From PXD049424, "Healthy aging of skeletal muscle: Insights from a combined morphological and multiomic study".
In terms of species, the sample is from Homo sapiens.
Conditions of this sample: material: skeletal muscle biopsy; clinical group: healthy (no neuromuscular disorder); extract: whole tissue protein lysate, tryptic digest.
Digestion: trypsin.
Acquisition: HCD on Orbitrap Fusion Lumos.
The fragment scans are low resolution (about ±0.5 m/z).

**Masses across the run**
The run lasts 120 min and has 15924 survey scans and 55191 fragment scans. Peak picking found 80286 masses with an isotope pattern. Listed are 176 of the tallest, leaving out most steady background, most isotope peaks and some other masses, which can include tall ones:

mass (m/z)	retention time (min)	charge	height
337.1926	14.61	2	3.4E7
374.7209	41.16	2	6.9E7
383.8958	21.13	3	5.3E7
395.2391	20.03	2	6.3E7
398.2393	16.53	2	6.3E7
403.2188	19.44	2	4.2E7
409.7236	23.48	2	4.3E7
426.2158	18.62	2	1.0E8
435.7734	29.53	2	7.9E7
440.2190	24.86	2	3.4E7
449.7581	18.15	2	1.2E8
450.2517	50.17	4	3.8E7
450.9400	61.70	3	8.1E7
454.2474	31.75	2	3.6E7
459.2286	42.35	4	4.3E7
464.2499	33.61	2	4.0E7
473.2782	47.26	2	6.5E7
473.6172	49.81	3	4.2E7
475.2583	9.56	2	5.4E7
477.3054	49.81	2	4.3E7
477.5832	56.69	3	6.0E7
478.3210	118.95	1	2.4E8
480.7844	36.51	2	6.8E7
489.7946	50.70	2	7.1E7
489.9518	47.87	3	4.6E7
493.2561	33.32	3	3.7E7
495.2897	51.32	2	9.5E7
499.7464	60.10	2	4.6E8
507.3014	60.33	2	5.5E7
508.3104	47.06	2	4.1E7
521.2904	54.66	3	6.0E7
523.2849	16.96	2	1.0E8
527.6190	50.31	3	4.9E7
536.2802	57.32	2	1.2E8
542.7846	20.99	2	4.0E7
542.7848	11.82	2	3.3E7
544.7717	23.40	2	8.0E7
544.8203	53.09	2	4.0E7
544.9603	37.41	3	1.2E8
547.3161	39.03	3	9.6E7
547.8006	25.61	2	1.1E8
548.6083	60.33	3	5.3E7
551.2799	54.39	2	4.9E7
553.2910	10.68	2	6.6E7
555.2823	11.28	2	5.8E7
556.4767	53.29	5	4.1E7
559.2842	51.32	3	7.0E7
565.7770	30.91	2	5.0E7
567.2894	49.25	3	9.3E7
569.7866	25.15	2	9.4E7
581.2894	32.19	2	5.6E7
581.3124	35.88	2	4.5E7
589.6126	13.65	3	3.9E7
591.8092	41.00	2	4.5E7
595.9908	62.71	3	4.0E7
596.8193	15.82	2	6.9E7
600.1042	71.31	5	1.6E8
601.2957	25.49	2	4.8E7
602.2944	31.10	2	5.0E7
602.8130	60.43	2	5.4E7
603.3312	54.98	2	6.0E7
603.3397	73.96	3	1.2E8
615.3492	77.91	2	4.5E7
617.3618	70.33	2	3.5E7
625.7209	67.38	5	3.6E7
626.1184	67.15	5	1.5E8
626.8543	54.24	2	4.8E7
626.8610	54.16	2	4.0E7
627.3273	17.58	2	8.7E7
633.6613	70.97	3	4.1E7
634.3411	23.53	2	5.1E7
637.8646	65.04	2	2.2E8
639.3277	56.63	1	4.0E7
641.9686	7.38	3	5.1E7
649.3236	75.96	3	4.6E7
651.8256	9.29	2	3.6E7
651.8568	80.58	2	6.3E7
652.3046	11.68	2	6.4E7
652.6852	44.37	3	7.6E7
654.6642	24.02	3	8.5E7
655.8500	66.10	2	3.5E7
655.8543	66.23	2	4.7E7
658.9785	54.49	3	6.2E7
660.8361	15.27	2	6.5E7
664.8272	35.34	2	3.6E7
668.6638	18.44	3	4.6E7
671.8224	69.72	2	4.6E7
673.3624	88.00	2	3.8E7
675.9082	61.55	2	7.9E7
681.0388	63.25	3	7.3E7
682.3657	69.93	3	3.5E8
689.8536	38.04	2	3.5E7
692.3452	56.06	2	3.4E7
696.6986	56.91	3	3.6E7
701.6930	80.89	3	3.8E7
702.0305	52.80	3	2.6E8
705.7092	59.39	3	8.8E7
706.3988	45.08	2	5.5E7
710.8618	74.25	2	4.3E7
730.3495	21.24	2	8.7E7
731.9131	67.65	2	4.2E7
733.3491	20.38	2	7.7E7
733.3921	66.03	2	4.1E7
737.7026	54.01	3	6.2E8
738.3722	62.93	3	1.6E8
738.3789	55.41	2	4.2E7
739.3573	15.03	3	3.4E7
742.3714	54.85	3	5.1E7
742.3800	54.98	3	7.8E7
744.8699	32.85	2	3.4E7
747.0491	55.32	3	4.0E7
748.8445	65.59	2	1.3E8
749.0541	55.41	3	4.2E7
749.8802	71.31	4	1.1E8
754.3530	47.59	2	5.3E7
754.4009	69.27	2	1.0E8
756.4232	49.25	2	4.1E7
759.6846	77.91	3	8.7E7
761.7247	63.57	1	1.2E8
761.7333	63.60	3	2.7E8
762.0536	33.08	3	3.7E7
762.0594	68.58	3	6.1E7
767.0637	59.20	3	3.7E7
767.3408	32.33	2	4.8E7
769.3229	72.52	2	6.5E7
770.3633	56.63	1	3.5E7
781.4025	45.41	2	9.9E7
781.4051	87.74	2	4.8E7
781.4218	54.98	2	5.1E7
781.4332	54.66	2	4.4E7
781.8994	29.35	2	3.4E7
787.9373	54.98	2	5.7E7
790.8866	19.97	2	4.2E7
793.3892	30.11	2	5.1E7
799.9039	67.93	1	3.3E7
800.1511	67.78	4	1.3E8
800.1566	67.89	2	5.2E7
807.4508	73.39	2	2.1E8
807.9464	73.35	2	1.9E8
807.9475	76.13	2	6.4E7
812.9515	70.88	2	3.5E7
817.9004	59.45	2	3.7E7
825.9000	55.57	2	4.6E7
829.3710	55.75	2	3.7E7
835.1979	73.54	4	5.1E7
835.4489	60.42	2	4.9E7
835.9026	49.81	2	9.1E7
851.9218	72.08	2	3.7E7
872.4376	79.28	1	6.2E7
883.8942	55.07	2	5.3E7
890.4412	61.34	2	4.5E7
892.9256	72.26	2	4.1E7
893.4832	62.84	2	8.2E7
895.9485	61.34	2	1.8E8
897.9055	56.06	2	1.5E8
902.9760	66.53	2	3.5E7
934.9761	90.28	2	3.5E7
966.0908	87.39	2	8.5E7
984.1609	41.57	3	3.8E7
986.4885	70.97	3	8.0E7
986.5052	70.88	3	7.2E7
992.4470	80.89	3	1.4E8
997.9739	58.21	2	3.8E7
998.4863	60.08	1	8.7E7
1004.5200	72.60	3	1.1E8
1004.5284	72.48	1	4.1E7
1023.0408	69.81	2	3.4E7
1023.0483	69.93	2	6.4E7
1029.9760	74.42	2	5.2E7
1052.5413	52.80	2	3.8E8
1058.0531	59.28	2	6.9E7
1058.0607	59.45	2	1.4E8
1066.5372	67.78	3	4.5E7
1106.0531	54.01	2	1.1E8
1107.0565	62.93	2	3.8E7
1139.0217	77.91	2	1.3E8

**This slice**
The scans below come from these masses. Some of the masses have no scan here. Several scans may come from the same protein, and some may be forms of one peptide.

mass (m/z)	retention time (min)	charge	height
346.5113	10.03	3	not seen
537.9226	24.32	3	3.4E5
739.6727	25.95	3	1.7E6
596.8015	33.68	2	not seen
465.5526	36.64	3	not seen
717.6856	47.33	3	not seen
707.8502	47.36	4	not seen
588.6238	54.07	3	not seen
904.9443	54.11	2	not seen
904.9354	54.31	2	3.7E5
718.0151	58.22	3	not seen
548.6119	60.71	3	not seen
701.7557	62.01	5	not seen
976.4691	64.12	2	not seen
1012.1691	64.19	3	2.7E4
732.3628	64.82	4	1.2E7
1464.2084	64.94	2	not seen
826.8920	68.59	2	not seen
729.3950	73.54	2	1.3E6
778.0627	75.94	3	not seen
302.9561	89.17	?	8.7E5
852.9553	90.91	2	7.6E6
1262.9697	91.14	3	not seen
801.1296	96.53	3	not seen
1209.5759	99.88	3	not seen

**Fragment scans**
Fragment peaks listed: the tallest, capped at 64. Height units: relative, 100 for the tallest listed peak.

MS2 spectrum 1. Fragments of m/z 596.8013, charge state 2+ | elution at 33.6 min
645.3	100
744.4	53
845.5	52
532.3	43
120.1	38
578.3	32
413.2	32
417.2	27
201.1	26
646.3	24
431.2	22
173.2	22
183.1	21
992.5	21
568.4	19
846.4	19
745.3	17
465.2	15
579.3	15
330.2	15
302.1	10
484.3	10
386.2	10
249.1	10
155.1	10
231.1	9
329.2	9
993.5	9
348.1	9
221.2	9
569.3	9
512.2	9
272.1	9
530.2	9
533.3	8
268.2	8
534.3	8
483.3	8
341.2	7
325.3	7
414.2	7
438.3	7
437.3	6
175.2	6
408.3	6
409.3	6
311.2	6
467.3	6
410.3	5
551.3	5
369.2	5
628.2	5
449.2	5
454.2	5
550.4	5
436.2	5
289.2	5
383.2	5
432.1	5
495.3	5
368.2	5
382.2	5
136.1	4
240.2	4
Labelled peaks:
* 175.2 = y1 +R
* 289.2 = y2 +N
* 417.2 = y3 +Q
* 532.3 = y4 +D
* 645.3 = y5 +I
* 744.4 = y6 +V
* 845.5 = y7 +T
* 992.5 = y8 +F
* 201.1 = b2 +EA
* 348.1 = b3 +F
* 449.2 = b4 +T
* 272.1 = y2-NH3
* 628.2 = y5-NH3
* 183.1 = b2-H2O
* 330.2 = b3-H2O
* 431.2 = b4-H2O
* 530.2 = b5-H2O
* 173.2 = a2
* 120.1 = F immonium
* 432.1 = b4-H2O 13C
* 533.3 = y4 13C
* 646.3 = y5 13C
* 745.3 = y6 13C
* 846.4 = y7 13C
* 993.5 = y8 13C
Sequence: EAFTVIDQNR
Probability correct: 0.99
Protein: Myosin regulatory light chain 11 (MYL11, Q96A32)

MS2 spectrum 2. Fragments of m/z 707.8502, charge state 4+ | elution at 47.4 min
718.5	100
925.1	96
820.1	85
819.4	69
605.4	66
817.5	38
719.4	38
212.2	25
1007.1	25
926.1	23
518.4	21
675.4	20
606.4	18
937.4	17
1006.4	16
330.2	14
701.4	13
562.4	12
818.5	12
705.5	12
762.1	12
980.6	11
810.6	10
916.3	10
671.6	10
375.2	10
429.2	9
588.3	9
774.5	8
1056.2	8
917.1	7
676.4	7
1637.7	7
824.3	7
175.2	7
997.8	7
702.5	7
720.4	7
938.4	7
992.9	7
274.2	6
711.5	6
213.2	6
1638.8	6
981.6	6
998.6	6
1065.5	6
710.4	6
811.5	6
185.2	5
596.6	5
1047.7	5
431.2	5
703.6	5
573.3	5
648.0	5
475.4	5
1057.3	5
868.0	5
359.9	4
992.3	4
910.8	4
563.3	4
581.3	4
Labelled peaks:
* 175.2 = y1 +R
* 274.2 = y2 +V
* 431.2 = y3 +R(+0.98)
* 518.4 = y4 +S
* 605.4 = y5 +S
* 718.5 = y6 +L
* 359.9 = y6++
* 817.5 = y7 +V
* 980.6 = y8 +Y
* 596.6 = y10++ +PN
* 330.2 = b3 +TDL
* 581.3 = b5 +NH
* 824.3 = b7 +EN
* 937.4 = b8 +L
* 1065.5 = b9 +K
* 648.0 = b12++ +GGD
* 705.5 = b13++ +D
* 762.1 = b14++ +L
* 1637.7 = b15 +D
* 819.4 = b15++
* 868.0 = b16++ +P
* 925.1 = b17++ +N
* 1006.4 = b18++ +Y
* 671.6 = b18+++
* 1056.2 = b19++ +V
* 588.3 = y5-NH3
* 810.6 = b15-H2O++
* 701.4 = y6-NH3 or y12-H2O++
* 916.3 = b17-H2O++ or b17-NH3++
* 606.4 = y5 13C
* 719.4 = y6 13C
* 818.5 = y7 13C
* 938.4 = b8 13C
* 981.6 = y8 13C
* 1638.8 = b15 13C
Sequence: TDLNHENLKGGDDLDPNYVLSSR(+0.98)VR
Probability correct: 0.90
Protein: Creatine kinase M-type (CKM, P06732)

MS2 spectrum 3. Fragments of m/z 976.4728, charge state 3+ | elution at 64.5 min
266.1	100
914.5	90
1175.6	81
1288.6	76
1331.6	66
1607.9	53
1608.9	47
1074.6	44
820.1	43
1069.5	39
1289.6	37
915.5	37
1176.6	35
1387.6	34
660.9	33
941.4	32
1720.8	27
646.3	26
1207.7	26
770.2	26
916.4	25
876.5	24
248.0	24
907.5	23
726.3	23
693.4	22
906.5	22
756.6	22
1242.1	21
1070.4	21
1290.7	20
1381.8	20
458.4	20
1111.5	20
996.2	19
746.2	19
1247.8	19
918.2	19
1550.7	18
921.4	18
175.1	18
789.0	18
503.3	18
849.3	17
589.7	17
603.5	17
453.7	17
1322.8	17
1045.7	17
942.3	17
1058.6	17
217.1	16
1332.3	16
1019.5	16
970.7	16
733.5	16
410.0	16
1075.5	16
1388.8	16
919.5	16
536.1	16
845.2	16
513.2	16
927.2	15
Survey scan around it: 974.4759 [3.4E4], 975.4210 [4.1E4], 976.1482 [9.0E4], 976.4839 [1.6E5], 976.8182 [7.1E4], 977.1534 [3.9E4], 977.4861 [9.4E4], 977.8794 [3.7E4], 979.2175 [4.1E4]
Labelled peaks:
* 175.1 = y1 +R
* 503.3 = y5
* 915.5 = y9
* 458.4 = y9++
* 1075.5 = y10 +C(+57.02)
* 1176.6 = y11 +T
* 1289.6 = y12 +L
* 1331.6 = y23++
* 266.1 = b3 +AGH
* 941.4 = b8
* 1069.5 = b9 +Q
* 770.2 = b13++
* 820.1 = b14++ +V
* 876.5 = b15++ +L
* 927.2 = b16++ +T
* 1322.8 = y23-H2O++
* 248.0 = b3-H2O
* 921.4 = y17-NH3++ or y17-H2O++
* 970.7 = prec-H2O+++
* 916.4 = y9 13C
* 942.3 = b8 13C
* 1070.4 = b9 13C
* 1290.7 = y12 13C
Sequence: AGHPFMWNQHLGYVLTC(+57.02)PSN(+0.98)LGTGLR
Probability correct: 0.60
Alternative assignments: AGHPFMWN(+0.98)QHLGYVLTC(+57.02)PSNLGTGLR (confidence 0.15); AGHPFMWNQ(+0.98)HLGYVLTC(+57.02)PSNLGTGLR (confidence 0.10); other (confidence 0.15)
The fragments leave the site open.
Protein: Creatine kinase M-type (CKM, P06732)

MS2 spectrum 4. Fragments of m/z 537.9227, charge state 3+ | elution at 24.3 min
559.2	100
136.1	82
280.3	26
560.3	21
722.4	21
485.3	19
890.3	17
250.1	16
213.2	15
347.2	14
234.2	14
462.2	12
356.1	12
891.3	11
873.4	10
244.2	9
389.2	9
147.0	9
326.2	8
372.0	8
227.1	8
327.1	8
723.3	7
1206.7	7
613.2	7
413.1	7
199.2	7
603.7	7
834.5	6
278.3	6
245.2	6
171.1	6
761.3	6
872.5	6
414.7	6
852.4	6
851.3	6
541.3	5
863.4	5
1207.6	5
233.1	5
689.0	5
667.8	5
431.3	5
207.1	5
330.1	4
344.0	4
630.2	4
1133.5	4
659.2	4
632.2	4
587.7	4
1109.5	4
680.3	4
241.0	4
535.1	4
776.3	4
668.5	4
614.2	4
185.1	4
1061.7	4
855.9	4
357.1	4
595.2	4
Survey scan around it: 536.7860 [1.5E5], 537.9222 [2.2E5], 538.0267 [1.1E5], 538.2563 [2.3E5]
Labelled peaks:
* 147.0 = y1 +K
* 234.2 = y2 +S
* 347.2 = y3 +L
* 462.2 = y4 +D
* 559.2 = y5 +P
* 280.3 = y5++
* 722.4 = y6 +Y
* 851.3 = y7 +E
* 1109.5 = y9 +EE
* 1206.7 = y10 +P
* 603.7 = y10++
* 667.8 = y11++ +K
* 278.3 = b2 +NY
* 632.2 = b5 +KPE
* 761.3 = b6 +E
* 890.3 = b7 +E
* 541.3 = y5-H2O
* 389.2 = b3-NH3
* 485.3 = b4-H2O
* 873.4 = b7-NH3
* 250.1 = a2
* 136.1 = Y immonium
* 560.3 = y5 13C
* 723.3 = y6 13C
* 891.3 = b7 13C
* 1207.6 = y10 13C
Sequence: NYKPEEEYPDLSK
Probability correct: 0.99
Protein: Creatine kinase M-type (CKM, P06732)

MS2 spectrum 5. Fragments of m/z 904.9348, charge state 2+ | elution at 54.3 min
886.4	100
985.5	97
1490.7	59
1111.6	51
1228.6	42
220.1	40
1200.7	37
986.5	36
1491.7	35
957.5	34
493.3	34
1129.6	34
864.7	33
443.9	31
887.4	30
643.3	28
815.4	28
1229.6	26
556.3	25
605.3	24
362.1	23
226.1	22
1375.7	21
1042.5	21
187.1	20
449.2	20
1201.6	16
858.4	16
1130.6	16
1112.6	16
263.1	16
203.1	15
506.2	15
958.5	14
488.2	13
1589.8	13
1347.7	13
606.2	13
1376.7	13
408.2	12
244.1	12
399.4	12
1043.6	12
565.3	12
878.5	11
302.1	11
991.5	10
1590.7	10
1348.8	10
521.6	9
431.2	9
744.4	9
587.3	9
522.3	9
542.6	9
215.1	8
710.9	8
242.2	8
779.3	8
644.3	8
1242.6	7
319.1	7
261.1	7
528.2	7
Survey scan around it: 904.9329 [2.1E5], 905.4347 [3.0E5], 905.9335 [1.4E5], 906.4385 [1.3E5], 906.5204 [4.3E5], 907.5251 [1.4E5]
Labelled peaks:
* 220.1 = y2 +SN
* 319.1 = y3 +V
* 528.2 = b6
* 643.3 = b7 +D
* 744.4 = b8 +T
* 815.4 = b9 +A
* 408.2 = b9++
* 886.4 = b10 +A
* 443.9 = b10++
* 985.5 = b11 +V
* 493.3 = b11++
* 1042.5 = b12 +G
* 1129.6 = b13 +S
* 565.3 = b13++
* 1228.6 = b14 +V
* 1375.7 = b15 +F
* 1490.7 = b16 +D
* 1589.8 = b17 +V
* 203.1 = y2-NH3
* 302.1 = y3-NH3
* 1111.6 = b13-H2O
* 858.4 = a10
* 1347.7 = a15
* 644.3 = b7 13C
* 887.4 = b10 13C
* 986.5 = b11 13C
* 1043.6 = b12 13C
* 1130.6 = b13 13C
* 1229.6 = b14 13C
* 1376.7 = b15 13C
* 1491.7 = b16 13C
* 1590.7 = b17 13C
Sequence: RGTGGVDTAAVGSVFDVSN
Probability correct: 0.90
Protein: Creatine kinase M-type (CKM, P06732)

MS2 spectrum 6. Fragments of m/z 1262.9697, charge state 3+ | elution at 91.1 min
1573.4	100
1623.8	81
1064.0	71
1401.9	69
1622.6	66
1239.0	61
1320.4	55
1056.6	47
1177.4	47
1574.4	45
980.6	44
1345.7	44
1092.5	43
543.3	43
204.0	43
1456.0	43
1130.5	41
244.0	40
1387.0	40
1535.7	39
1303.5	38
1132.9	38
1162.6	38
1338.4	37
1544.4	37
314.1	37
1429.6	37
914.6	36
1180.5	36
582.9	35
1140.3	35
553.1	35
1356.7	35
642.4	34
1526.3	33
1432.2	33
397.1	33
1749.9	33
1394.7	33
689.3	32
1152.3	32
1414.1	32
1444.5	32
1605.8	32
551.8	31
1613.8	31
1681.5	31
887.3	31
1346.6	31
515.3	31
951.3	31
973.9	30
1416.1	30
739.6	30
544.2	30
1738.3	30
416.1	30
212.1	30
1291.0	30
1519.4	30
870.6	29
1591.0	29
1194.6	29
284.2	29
Labelled peaks: none
Sequence: none found

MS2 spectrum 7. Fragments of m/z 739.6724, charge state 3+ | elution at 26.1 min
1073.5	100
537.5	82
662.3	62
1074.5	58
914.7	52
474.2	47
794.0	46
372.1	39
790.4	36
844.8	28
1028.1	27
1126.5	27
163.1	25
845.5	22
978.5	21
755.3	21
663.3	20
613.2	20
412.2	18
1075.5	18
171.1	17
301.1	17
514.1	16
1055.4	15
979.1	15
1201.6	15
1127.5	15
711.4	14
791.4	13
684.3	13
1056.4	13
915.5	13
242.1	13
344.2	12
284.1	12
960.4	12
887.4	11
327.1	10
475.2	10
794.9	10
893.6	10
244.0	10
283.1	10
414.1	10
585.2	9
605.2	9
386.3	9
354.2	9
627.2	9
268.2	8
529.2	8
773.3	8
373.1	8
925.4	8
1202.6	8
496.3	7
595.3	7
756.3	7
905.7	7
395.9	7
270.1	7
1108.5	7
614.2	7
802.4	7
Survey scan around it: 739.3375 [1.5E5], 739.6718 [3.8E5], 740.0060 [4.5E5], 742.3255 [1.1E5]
Labelled peaks: none
Sequence: unknown

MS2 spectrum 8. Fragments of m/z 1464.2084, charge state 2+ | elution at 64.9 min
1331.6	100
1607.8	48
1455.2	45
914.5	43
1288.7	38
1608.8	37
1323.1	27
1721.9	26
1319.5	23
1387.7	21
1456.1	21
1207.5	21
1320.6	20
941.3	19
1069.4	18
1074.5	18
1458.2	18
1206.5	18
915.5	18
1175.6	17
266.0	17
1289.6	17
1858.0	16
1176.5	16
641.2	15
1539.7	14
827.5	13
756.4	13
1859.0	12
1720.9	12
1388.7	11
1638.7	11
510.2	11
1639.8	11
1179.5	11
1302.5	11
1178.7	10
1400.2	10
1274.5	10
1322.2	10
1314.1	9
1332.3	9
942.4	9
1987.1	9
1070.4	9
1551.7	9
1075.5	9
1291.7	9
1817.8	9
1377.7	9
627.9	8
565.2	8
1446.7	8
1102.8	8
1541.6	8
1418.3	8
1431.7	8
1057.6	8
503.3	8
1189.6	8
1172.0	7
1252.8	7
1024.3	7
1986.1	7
Labelled peaks:
* 503.3 = y5
* 914.5 = y9
* 1074.5 = y10 +C(+57.02)
* 1175.6 = y11 +T
* 1288.7 = y12 +L
* 1387.7 = y13 +V
* 1607.8 = y15 +GY
* 1720.9 = y16 +L
* 1858.0 = y17 +H
* 1986.1 = y18 +Q
* 1331.6 = y23++
* 1400.2 = y24++ +H
* 266.0 = b3 +AGH
* 510.2 = b5 +PF
* 641.2 = b6 +M
* 827.5 = b7 +W
* 942.4 = b8 +N(+0.98)
* 1070.4 = b9 +Q
* 1207.5 = b10 +H
* 1320.6 = b11 +L
* 1377.7 = b12 +G
* 1057.6 = y10-NH3
* 1189.6 = b10-H2O
* 1302.5 = b11-H2O
* 1179.5 = a10
* 1455.2 = prec-H2O++
* 915.5 = y9 13C
* 1075.5 = y10 13C
* 1176.5 = y11 13C
* 1289.6 = y12 13C
* 1388.7 = y13 13C
* 1608.8 = y15 13C
* 1859.0 = y17 13C
* 1987.1 = y18 13C
Sequence: AGHPFMWN(+0.98)QHLGYVLTC(+57.02)PSNLGTGLR
Probability correct: 0.25
Alternative assignments: AGHPFMWNQHLGYVLTC(+57.02)PSN(+0.98)LGTGLR (confidence 0.20); AGHPFMWNQ(+0.98)HLGYVLTC(+57.02)PSNLGTGLR (confidence 0.15); other (confidence 0.40)
The fragments leave the site open.
Protein: Creatine kinase M-type (CKM, P06732), if the peptide is right

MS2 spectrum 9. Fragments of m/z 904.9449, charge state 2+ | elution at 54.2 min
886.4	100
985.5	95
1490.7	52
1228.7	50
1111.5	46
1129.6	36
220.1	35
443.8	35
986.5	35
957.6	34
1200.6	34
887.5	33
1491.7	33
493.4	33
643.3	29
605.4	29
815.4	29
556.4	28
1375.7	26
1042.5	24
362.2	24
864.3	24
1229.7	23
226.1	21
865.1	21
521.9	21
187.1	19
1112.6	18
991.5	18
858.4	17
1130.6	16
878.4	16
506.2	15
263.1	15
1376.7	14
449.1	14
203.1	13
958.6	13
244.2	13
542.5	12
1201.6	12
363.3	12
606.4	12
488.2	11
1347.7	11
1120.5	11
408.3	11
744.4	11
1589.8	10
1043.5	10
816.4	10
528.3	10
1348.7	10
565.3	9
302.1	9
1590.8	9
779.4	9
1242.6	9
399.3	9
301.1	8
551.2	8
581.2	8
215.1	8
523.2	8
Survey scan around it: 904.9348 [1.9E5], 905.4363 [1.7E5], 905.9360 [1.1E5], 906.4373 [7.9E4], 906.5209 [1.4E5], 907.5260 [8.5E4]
The same precursor as scan 5 and at about the same time. The peaks in common include scan 5's b12, b13, b13++, b14, b15, b16, b17 and y2.
Labelled peaks:
* 220.1 = y2 +SN
* 581.2 = y5 +FDV
* 528.3 = b6
* 643.3 = b7 +D
* 744.4 = b8 +T
* 815.4 = b9 +A
* 408.3 = b9++
* 886.4 = b10 +A
* 443.8 = b10++
* 985.5 = b11 +V
* 493.4 = b11++
* 1042.5 = b12 +G
* 521.9 = b12++
* 1129.6 = b13 +S
* 565.3 = b13++
* 1228.7 = b14 +V
* 1375.7 = b15 +F
* 1490.7 = b16 +D
* 1589.8 = b17 +V
* 203.1 = y2-NH3
* 301.1 = y3-H2O
* 302.1 = y3-NH3
* 1111.5 = b13-H2O
* 1347.7 = a15
* 816.4 = b9 13C
* 887.5 = b10 13C
* 986.5 = b11 13C
* 1043.5 = b12 13C
* 1130.6 = b13 13C
* 1229.7 = b14 13C
* 1376.7 = b15 13C
* 1491.7 = b16 13C
* 1590.8 = b17 13C
Sequence: RGTGGVDTAAVGSVFDVSN
Probability correct: 0.99
Protein: Creatine kinase M-type (CKM, P06732)

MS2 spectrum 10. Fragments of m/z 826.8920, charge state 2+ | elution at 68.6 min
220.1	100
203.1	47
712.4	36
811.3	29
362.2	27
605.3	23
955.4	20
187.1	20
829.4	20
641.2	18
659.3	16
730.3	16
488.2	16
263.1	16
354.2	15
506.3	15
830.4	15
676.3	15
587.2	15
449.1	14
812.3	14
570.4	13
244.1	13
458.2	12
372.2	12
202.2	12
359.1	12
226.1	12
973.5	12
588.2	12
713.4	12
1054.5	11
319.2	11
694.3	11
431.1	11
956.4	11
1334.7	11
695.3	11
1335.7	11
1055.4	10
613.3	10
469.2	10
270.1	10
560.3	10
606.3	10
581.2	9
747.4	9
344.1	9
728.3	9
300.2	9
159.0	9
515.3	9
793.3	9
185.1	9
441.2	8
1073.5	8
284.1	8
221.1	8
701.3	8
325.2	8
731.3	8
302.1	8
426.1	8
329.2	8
Against scan 5, this peptide measures about 156.09 Da lighter. Shared peaks include scan 5's y2 and y3. Moved by the same mass: scan 5's b6 to 372.2 (b5 here), b9 to 659.3 (b8 here), b10 to 730.3 (b9 here), b11 to 829.4 (b10 here), b13 to 973.5 (b12 here).
Labelled peaks:
* 220.1 = y2 +SN
* 319.2 = y3 +V
* 581.2 = y5 +FD
* 159.0 = b2 +GT
* 372.2 = b5 +GGV
* 659.3 = b8 +DTA
* 730.3 = b9 +A
* 829.4 = b10 +V
* 973.5 = b12 +GS
* 1334.7 = b15 +VFD
* 203.1 = y2-NH3
* 302.1 = y3-NH3
* 354.2 = b5-H2O
* 469.2 = b6-H2O
* 641.2 = b8-H2O
* 712.4 = b9-H2O
* 811.3 = b10-H2O
* 955.4 = b12-H2O
* 1054.5 = b13-H2O
* 344.1 = a5
* 560.3 = a7
* 713.4 = b9-H2O 13C
* 731.3 = b9 13C
* 812.3 = b10-H2O 13C
* 956.4 = b12-H2O 13C
* 1335.7 = b15 13C
Sequence: GTGGVDTAAVGSVFDVSN
Probability correct: 0.99
Protein: Creatine kinase M-type (CKM, P06732)

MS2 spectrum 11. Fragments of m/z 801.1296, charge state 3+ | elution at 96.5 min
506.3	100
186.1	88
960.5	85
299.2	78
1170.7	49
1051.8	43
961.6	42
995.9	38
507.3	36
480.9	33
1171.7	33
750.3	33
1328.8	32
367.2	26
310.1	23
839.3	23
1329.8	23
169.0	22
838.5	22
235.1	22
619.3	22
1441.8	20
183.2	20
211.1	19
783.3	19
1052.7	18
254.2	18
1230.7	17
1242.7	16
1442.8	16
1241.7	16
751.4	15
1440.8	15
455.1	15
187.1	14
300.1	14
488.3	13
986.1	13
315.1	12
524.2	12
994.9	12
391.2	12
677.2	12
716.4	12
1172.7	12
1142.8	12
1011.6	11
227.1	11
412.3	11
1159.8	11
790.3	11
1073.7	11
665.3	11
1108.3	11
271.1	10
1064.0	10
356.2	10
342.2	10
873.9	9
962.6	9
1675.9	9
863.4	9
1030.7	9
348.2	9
Labelled peaks:
* 310.1 = y2 +YK
* 506.3 = y4 +PV
* 619.3 = y5 +L
* 750.3 = y6 +M
* 863.4 = y7 +I
* 960.5 = y8 +P
* 1073.7 = y9 +L
* 1170.7 = y10 +P
* 1241.7 = y11 +A
* 1328.8 = y12 +S
* 665.3 = y12++
* 1441.8 = y13 +L
* 790.3 = y14++ +H
* 1675.9 = y15 +P
* 838.5 = y15++
* 873.9 = y16++ +A
* 994.9 = y18++ +EI
* 1051.8 = y19++ +L
* 1108.3 = y20++ +L
* 186.1 = b2 +AN
* 299.2 = b3 +L
* 412.3 = b4 +L
* 1230.7 = b12
* 1440.8 = b14 +PL
* 391.2 = y3-H2O
* 488.3 = y4-H2O
* 986.1 = y18-H2O++
* 169.0 = b2-NH3
* 524.2 = b5-NH3
* 271.1 = a3
* 507.3 = y4 13C
* 751.4 = y6 13C
* 961.6 = y8 13C
* 1171.7 = y10 13C
* 1329.8 = y12 13C
* 1442.8 = y13 13C
Sequence: ANLLEIAPHLSAPLPIMLPVYK selected as M+1
Probability correct: 0.90
Protein: Glycerol-3-phosphate dehydrogenase, mitochondrial (GPD2, P43304)

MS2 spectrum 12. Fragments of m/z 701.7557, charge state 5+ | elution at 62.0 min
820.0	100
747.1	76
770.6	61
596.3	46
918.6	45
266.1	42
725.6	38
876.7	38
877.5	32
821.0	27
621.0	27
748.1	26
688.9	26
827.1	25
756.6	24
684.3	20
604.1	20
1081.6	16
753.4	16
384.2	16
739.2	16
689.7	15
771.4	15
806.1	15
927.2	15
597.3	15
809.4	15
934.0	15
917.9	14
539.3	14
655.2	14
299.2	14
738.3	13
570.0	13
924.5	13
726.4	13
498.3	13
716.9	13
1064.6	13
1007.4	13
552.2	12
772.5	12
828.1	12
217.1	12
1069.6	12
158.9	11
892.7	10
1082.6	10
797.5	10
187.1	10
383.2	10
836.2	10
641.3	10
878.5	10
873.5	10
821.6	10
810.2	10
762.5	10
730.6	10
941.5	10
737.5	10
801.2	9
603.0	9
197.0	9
Labelled peaks:
* 383.2 = y3 +HVK
* 539.3 = y5 +GV
* 596.3 = y6 +G
* 753.4 = y7 +R(+0.98)
* 1081.6 = y11
* 747.1 = y15++
* 827.1 = y16++ +C(+57.02)
* 934.0 = y18++ +LT
* 266.1 = b3 +AGH
* 641.3 = b6 +PFM
* 941.5 = b8 +WN
* 1069.6 = b9 +Q
* 688.9 = b12++ +HLG
* 770.6 = b13++ +Y
* 820.0 = b14++ +V
* 876.7 = b15++ +L
* 927.2 = b16++ +T
* 158.9 = W immonium
* 597.3 = y6 13C
* 1082.6 = y11 13C
Sequence: AGHPFMWNQHLGYVLTC(+57.02)PSNLGTGLR(+0.98)GGVHVK
Probability correct: 0.90
Protein: Creatine kinase M-type (CKM, P06732)

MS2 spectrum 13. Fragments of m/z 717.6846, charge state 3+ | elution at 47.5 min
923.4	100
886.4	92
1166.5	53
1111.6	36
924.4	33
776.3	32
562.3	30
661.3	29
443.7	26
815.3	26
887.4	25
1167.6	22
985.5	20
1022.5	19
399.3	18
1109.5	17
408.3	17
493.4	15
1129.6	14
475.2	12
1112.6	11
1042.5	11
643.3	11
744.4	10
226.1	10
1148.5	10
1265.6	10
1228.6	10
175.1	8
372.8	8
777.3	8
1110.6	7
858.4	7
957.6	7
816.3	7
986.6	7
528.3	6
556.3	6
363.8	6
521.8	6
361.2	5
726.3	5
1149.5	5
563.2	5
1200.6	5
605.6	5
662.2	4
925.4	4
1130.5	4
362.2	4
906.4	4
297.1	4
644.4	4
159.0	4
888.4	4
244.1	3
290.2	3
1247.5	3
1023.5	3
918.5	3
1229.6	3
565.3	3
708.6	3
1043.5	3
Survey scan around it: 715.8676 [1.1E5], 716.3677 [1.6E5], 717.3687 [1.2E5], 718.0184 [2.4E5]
Relative to scan 9, this peptide measures about 342.16 Da heavier. The peaks in common include that scan's b10++, b11, b11++, b12, b12++, b13, b13++ and b14. Moved by the same mass: scan 9's y2 to 562.3 (y5 here), y5 to 923.4 (y8 here).
Labelled peaks:
* 175.1 = y1 +R
* 290.2 = y2 +D
* 361.2 = y3 +A
* 475.2 = y4 +N
* 562.3 = y5 +S
* 661.3 = y6 +V
* 776.3 = y7 +D
* 923.4 = y8 +F
* 1022.5 = y9 +V
* 1109.5 = y10 +S
* 1166.5 = y11 +G
* 1265.6 = y12 +V
* 528.3 = b6
* 643.3 = b7 +D
* 744.4 = b8 +T
* 372.8 = b8++
* 815.3 = b9 +A
* 408.3 = b9++
* 886.4 = b10 +A
* 443.7 = b10++
* 985.5 = b11 +V
* 493.4 = b11++
* 1042.5 = b12 +G
* 521.8 = b12++
* 1129.6 = b13 +S
* 565.3 = b13++
* 1228.6 = b14 +V
* 906.4 = y8-NH3
* 1148.5 = y11-H2O
* 297.1 = b3-H2O
* 726.3 = b8-H2O
* 399.3 = b9-H2O++
* 1111.6 = b13-H2O
* 556.3 = b13-H2O++
* 563.2 = y5 13C
* 662.2 = y6 13C
* 777.3 = y7 13C
* 816.3 = b9 13C
* 887.4 = b10 13C
* 924.4 = y8 13C
* 986.6 = b11 13C
* 1023.5 = y9 13C
* 1043.5 = b12 13C
* 1110.6 = y10 13C
* 1112.6 = b13-H2O 13C
* 1130.5 = b13 13C
* 1167.6 = y11 13C
* 1229.6 = b14 13C
Sequence: RGTGGVDTAAVGSVFDVSNADR
Probability correct: 0.99
Protein: Creatine kinase M-type (CKM, P06732)

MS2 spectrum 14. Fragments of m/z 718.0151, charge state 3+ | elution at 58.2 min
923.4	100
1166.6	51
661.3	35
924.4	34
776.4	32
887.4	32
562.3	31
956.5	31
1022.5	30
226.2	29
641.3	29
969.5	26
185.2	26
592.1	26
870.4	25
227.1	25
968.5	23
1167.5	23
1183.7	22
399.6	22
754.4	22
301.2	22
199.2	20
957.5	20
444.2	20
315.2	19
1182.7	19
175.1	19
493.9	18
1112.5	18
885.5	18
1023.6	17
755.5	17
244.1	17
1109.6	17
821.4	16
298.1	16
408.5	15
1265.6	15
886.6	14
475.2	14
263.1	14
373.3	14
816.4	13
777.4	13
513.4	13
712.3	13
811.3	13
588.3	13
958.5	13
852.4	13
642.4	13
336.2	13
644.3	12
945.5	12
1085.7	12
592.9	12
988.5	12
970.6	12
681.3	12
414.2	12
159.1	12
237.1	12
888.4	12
Labelled peaks: none
Sequence: unknown

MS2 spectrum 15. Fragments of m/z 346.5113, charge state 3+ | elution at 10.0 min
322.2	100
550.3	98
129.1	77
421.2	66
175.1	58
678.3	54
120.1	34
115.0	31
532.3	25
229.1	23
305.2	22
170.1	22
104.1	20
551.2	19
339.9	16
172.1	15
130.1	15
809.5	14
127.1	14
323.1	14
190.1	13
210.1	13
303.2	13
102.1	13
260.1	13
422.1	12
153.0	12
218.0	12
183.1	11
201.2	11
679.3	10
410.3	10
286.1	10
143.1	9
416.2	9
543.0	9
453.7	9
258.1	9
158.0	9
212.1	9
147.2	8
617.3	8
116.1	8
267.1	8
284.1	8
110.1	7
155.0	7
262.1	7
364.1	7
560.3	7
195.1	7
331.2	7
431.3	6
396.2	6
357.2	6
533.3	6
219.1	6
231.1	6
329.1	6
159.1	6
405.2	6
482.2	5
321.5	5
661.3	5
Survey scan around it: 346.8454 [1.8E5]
Labelled peaks:
* 175.1 = y1 +R
* 322.2 = y2 +F
* 421.2 = y3 +V
* 550.3 = y4 +E
* 678.3 = y5 +K
* 339.9 = y5++
* 809.5 = y6 +M
* 405.2 = y6++
* 115.0 = b2 +GG
* 229.1 = b3 +N
* 617.3 = b6 +MKE
* 305.2 = y2-NH3
* 532.3 = y4-H2O
* 661.3 = y5-NH3
* 396.2 = y6-H2O++
* 201.2 = a3
* 104.1 = M immonium
* 120.1 = F immonium
* 422.1 = y3 13C
* 551.2 = y4 13C
* 679.3 = y5 13C
Sequence: GGNMKEVFR
Probability correct: 0.99
Protein: Creatine kinase M-type (CKM, P06732)

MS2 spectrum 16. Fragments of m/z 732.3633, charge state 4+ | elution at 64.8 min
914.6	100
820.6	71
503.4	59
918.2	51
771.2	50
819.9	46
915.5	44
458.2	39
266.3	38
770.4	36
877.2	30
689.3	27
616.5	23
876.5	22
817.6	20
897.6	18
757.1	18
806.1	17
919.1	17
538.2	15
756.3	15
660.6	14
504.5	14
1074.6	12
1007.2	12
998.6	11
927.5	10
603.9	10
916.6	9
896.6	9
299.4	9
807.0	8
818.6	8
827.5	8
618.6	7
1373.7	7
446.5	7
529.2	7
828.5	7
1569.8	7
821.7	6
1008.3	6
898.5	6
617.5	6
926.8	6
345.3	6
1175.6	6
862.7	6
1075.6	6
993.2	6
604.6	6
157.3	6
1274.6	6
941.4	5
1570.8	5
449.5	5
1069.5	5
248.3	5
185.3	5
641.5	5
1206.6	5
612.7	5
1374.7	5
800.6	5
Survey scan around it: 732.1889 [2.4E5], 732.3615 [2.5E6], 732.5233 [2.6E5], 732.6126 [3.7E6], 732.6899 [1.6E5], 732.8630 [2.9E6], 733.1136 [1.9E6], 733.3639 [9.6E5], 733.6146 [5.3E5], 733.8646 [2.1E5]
Compared with scan 12, this peptide measures about 578.32 Da lighter. Shared peaks include scan 12's b3, b6, b8, b9, b12++, b13++, b14++ and b15++. Shifted by that mass, divided by the ion's charge: that scan's y11 to 503.4 (y5 here), y15++ to 458.2 (y9++ here), y16++ to 538.2 (y10++ here).
Labelled peaks:
* 446.5 = y4
* 503.4 = y5 +G
* 616.5 = y6 +L
* 817.6 = y8 +SN
* 914.6 = y9 +P
* 458.2 = y9++
* 1074.6 = y10 +C(+57.02)
* 538.2 = y10++
* 1175.6 = y11 +T
* 266.3 = b3 +AGH
* 641.5 = b6 +PFM
* 827.5 = b7 +W
* 941.4 = b8 +N
* 1069.5 = b9 +Q
* 1206.6 = b10 +H
* 603.9 = b10++
* 660.6 = b11++ +L
* 689.3 = b12++ +G
* 770.4 = b13++ +Y
* 819.9 = b14++ +V
* 876.5 = b15++ +L
* 1007.2 = b17++ +TC(+57.02)
* 157.3 = y1-H2O
* 896.6 = y9-H2O
* 897.6 = y9-NH3
* 757.1 = y20-H2O+++
* 248.3 = b3-H2O
* 918.2 = b16-H2O++ or b25+++
* 504.5 = y5 13C
* 617.5 = y6 13C
* 818.6 = y8 13C
* 898.5 = y9-NH3 13C
* 915.5 = y9 13C
* 1075.6 = y10 13C
Sequence: AGHPFMWNQHLGYVLTC(+57.02)PSNLGTGLR
Probability correct: 0.99
Protein: Creatine kinase M-type (CKM, P06732)

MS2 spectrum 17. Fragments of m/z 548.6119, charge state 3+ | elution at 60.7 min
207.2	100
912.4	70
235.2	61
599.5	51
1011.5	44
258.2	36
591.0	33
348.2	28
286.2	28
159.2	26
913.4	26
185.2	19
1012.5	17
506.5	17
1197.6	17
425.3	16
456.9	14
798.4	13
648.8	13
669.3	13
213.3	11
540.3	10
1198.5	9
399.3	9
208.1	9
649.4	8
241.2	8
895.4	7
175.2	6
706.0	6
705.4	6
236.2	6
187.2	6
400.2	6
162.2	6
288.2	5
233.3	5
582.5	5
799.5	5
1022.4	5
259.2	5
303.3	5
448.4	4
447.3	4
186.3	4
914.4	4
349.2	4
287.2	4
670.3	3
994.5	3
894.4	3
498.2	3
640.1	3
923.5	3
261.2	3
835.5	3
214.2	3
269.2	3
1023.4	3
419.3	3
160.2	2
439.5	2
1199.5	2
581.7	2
Labelled peaks:
* 175.2 = y1 +R
* 288.2 = y2 +L
* 425.3 = y3 +H
* 213.3 = y3++
* 540.3 = y4 +D
* 669.3 = y5 +E
* 798.4 = y6 +E
* 912.4 = y7 +N
* 456.9 = y7++
* 1011.5 = y8 +V
* 506.5 = y8++
* 1197.6 = y9 +W
* 599.5 = y9++
* 648.8 = y10++ +V
* 705.4 = y11++ +L
* 235.2 = b2 +SF
* 348.2 = b3 +L
* 447.3 = b4 +V
* 894.4 = y7-H2O
* 895.4 = y7-NH3
* 994.5 = y8-NH3
* 207.2 = a2
* 419.3 = a4
* 159.2 = W immonium
* 670.3 = y5 13C
* 799.5 = y6 13C
* 913.4 = y7 13C
* 1012.5 = y8 13C
* 1198.5 = y9 13C
Sequence: SFLVWVNEEDHLR
Probability correct: 0.99
Protein: Creatine kinase M-type (CKM, P06732)

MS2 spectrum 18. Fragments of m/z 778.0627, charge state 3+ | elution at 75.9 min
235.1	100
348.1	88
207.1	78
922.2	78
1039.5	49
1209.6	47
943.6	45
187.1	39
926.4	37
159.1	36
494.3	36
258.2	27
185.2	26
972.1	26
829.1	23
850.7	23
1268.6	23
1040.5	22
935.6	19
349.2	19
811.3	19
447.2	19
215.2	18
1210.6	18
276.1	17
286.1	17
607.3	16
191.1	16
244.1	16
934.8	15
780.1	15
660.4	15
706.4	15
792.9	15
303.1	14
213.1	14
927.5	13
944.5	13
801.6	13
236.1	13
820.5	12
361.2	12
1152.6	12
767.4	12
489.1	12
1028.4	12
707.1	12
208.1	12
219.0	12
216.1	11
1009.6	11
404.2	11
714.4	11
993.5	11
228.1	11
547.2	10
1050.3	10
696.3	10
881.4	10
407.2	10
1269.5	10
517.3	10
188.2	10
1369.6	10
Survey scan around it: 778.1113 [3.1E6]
Relative to scan 17, the neutral mass is about 688.35 Da heavier. The peaks in common include that scan's b2, b3 and b4. Moved by the same mass, divided by the ion's charge: scan 17's y8++ to 850.7 (y14++ here), y9++ to 943.6 (y15++ here).
Labelled peaks:
* 276.1 = y2 +EK
* 407.2 = y3 +M
* 494.3 = y4 +S
* 607.3 = y5 +I
* 706.4 = y6 +V
* 850.7 = y14++
* 943.6 = y15++ +W
* 235.1 = b2 +SF
* 348.1 = b3 +L
* 447.2 = b4 +V
* 258.2 = y2-H2O
* 714.4 = b6-H2O
* 207.1 = a2
* 159.1 = W immonium
Sequence: SFLVWVNEEDHLR(+0.98)VISMEK
Probability correct: 0.90
Protein: Creatine kinase M-type (CKM, P06732)

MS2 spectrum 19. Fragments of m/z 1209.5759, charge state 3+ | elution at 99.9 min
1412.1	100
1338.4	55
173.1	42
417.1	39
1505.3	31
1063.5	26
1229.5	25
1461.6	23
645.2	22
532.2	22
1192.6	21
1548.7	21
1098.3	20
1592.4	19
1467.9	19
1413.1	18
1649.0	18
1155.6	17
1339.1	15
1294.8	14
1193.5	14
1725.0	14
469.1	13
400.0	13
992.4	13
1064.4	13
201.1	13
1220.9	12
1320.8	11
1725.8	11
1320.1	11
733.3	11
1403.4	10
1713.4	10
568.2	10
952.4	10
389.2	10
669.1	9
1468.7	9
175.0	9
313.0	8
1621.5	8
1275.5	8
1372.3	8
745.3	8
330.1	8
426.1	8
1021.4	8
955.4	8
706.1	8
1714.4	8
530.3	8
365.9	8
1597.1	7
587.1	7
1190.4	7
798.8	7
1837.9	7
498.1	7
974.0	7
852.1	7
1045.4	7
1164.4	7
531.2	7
Labelled peaks:
* 175.0 = y1 +R
* 417.1 = y3 +QN
* 532.2 = y4 +D
* 645.2 = y5 +I
* 992.4 = y8 +FTV
* 1063.5 = y9 +A
* 1192.6 = y10 +E
* 1320.8 = y11 +K
* 1467.9 = y12 +F
* 798.8 = y13++ +E
* 1725.0 = y14 +Q
* 1837.9 = y15 +I
* 1098.3 = y18++ +QTQ
* 1155.6 = y19++ +D
* 1229.5 = y20++ +F
* 1294.8 = y21++ +M
* 1338.4 = y22++ +S
* 1412.1 = y23++ +F
* 1461.6 = y24++ +V
* 1548.7 = y26++ +SS
* 1649.0 = y29++ +GGS
* 1713.4 = y30++ +E
* 201.1 = b2 +TV
* 330.1 = b3 +E
* 1045.4 = y9-H2O
* 426.1 = b5-H2O
* 173.1 = a2
* 1064.4 = y9 13C
* 1193.5 = y10 13C
* 1468.7 = y12 13C
* 1725.8 = y14 13C
Sequence: TVEGGSSSVFSMFDQTQIQEFKEAFTVIDQNR selected as M+1
Probability correct: 0.30
Alternative assignments: TVEGGSSSVFSMFDQ(+0.98)TQIQEFKEAFTVIDQNR (confidence 0.20); TVEGGSSSVFSMFDQTQ(+0.98)IQEFKEAFTVIDQNR (confidence 0.20); TVEGGSSSVFSMFDQTQIQ(+0.98)EFKEAFTVIDQNR (confidence 0.05); other (confidence 0.25)
Protein: Myosin regulatory light chain 11 (MYL11, Q96A32), if the peptide is right

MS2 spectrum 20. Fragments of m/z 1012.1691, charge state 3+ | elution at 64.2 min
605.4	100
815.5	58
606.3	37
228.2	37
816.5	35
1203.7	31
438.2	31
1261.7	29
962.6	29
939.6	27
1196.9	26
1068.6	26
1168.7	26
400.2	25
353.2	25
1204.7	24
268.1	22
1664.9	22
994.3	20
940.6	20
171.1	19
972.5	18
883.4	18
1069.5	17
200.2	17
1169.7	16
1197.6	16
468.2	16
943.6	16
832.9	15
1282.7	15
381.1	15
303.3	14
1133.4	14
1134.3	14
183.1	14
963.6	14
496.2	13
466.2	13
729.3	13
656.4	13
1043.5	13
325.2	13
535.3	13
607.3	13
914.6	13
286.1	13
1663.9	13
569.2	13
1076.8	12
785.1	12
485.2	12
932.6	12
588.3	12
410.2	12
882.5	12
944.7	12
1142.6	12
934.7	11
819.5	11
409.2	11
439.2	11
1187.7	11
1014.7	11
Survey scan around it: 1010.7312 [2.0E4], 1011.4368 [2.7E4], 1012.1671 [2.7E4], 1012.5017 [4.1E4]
Labelled peaks:
* 656.4 = y7
* 882.5 = y9 +PE
* 939.6 = y10 +G
* 1068.6 = y11 +E
* 1282.7 = y13 +N(+0.98)V
* 1664.9 = y17
* 832.9 = y17++
* 1076.8 = y21++
* 1168.7 = y23++ +PS
* 1197.6 = y24++ +G
* 1261.7 = y25++ +E
* 286.1 = b3 +GDI
* 400.2 = b4 +N
* 883.4 = b9
* 934.7 = b18++
* 268.1 = b3-H2O
* 496.2 = b5-NH3
* 940.6 = y10 13C
* 1069.5 = y11 13C
Sequence: GDINIEGPSMNIEGPDLN(+0.98)VEGPEGGLKGPK
Probability correct: 0.60
Alternative assignments: GDINIEGPSMNIEGPDLNVEGPEGGLKGPK selected as M+1 (confidence 0.05); other (confidence 0.35)
The 1 Da shift has two readings: isotope or deamidation.
Protein: Neuroblast differentiation-associated protein AHNAK (AHNAK, Q09666), if the peptide is right

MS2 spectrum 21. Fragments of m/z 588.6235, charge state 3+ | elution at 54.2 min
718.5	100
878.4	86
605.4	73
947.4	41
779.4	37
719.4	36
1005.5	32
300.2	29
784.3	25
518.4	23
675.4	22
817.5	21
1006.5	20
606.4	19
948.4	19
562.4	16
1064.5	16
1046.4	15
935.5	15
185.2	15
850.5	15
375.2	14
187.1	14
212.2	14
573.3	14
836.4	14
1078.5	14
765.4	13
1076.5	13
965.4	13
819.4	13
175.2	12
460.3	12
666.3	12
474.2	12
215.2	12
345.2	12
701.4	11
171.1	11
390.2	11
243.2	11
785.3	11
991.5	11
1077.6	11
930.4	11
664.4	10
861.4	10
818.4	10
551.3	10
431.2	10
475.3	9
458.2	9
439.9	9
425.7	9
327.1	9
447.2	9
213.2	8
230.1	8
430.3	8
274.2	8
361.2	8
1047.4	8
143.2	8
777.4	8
Relative to scan 2, the neutral mass is about 1064.52 Da lighter. Recurring here: scan 2's y1, y2, y3, y4, y5, y6 and y7. Moved by the same mass: scan 2's b15 to 573.3 (b6 here).
Labelled peaks:
* 175.2 = y1 +R
* 274.2 = y2 +V
* 431.2 = y3 +R(+0.98)
* 518.4 = y4 +S
* 605.4 = y5 +S
* 718.5 = y6 +L
* 817.5 = y7 +V
* 230.1 = b3 +GGD
* 345.2 = b4 +D
* 458.2 = b5 +L
* 573.3 = b6 +D
* 784.3 = b8 +PN
* 947.4 = b9 +Y
* 1046.4 = b10 +V
* 327.1 = b4-H2O
* 474.2 = b9++ or y12+++
* 701.4 = y6-NH3 or y12-H2O++
* 606.4 = y5 13C
* 719.4 = y6 13C
* 785.3 = b8 13C
* 818.4 = y7 13C
* 948.4 = b9 13C
* 1047.4 = b10 13C
Sequence: GGDDLDPNYVLSSR(+0.98)VR
Probability correct: 0.90
Protein: Creatine kinase M-type (CKM, P06732) (or a close relative)

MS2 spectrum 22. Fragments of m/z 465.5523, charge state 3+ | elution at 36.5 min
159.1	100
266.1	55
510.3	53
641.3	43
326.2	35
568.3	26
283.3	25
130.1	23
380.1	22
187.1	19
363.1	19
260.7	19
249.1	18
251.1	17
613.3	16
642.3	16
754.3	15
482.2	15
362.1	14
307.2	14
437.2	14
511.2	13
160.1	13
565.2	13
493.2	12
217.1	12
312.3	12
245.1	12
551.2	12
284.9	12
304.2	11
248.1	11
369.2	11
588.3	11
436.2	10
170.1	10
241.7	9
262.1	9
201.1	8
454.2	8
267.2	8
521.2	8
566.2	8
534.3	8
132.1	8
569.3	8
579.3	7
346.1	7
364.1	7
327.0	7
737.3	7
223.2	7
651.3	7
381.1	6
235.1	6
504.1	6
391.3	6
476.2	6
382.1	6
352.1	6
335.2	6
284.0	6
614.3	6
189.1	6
Labelled peaks:
* 189.1 = y2 +LG
* 326.2 = y3 +H
* 454.2 = y4 +Q
* 568.3 = y5 +N
* 284.9 = y5++
* 754.3 = y6 +W
* 565.2 = y9++ +PFM
* 266.1 = b3 +AGH
* 363.1 = b4 +P
* 510.3 = b5 +F
* 641.3 = b6 +M
* 436.2 = y4-H2O
* 437.2 = y4-NH3
* 737.3 = y6-NH3
* 248.1 = b3-H2O
* 312.3 = b6-H2O++
* 651.3 = b11-H2O++
* 335.2 = a4
* 482.2 = a5
* 159.1 = W immonium
* 511.2 = b5 13C
* 569.3 = y5 13C
* 642.3 = b6 13C
Sequence: AGHPFMWNQHLG
Probability correct: 0.99
Protein: Creatine kinase M-type (CKM, P06732)

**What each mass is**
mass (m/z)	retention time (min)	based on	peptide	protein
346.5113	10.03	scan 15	GGNMKEVFR	CKM
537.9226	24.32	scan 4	NYKPEEEYPDLSK	CKM
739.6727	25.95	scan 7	unknown	-
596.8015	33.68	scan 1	EAFTVIDQNR	MYL11
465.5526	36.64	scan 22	AGHPFMWNQHLG	CKM
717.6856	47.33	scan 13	RGTGGVDTAAVGSVFDVSNADR	CKM
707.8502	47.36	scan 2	TDLNHENLKGGDDLDPNYVLSSR(+0.98)VR	CKM
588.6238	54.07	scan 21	GGDDLDPNYVLSSR(+0.98)VR	CKM (or a close relative)
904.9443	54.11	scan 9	RGTGGVDTAAVGSVFDVSN	CKM
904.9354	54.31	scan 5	RGTGGVDTAAVGSVFDVSN	CKM
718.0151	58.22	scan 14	unknown	-
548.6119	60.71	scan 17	SFLVWVNEEDHLR	CKM
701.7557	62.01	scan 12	AGHPFMWNQHLGYVLTC(+57.02)PSNLGTGLR(+0.98)GGVHVK	CKM
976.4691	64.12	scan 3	AGHPFMWNQHLGYVLTC(+57.02)PSN(+0.98)LGTGLR (site uncertain)	CKM
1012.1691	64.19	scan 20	GDINIEGPSMNIEGPDLN(+0.98)VEGPEGGLKGPK (uncertain)	AHNAK, if the peptide is right
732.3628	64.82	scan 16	AGHPFMWNQHLGYVLTC(+57.02)PSNLGTGLR	CKM
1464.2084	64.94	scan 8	AGHPFMWN(+0.98)QHLGYVLTC(+57.02)PSNLGTGLR (only a guess)	CKM, if the peptide is right
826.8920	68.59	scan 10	GTGGVDTAAVGSVFDVSN	CKM
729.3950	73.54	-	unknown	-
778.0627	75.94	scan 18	SFLVWVNEEDHLR(+0.98)VISMEK	CKM
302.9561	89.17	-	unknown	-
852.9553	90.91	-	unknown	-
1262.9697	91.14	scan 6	unknown	-
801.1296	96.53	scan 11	ANLLEIAPHLSAPLPIMLPVYK selected as M+1	GPD2
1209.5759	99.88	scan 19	TVEGGSSSVFSMFDQTQIQEFKEAFTVIDQNR selected as M+1 (only a guess)	MYL11, if the peptide is right

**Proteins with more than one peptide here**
- Scans 2, 3, 4, 5, 9, 10, 12, 13, 15, 16, 17, 18, 21 and 22: 12 peptides of Creatine kinase M-type (CKM, P06732). These scans cover residues 13-25, 108-132, 224-251, 267-298 and 320-341 of its 381 residues. 1 of the peptides could also come from a close relative. Scan 8 may belong here too.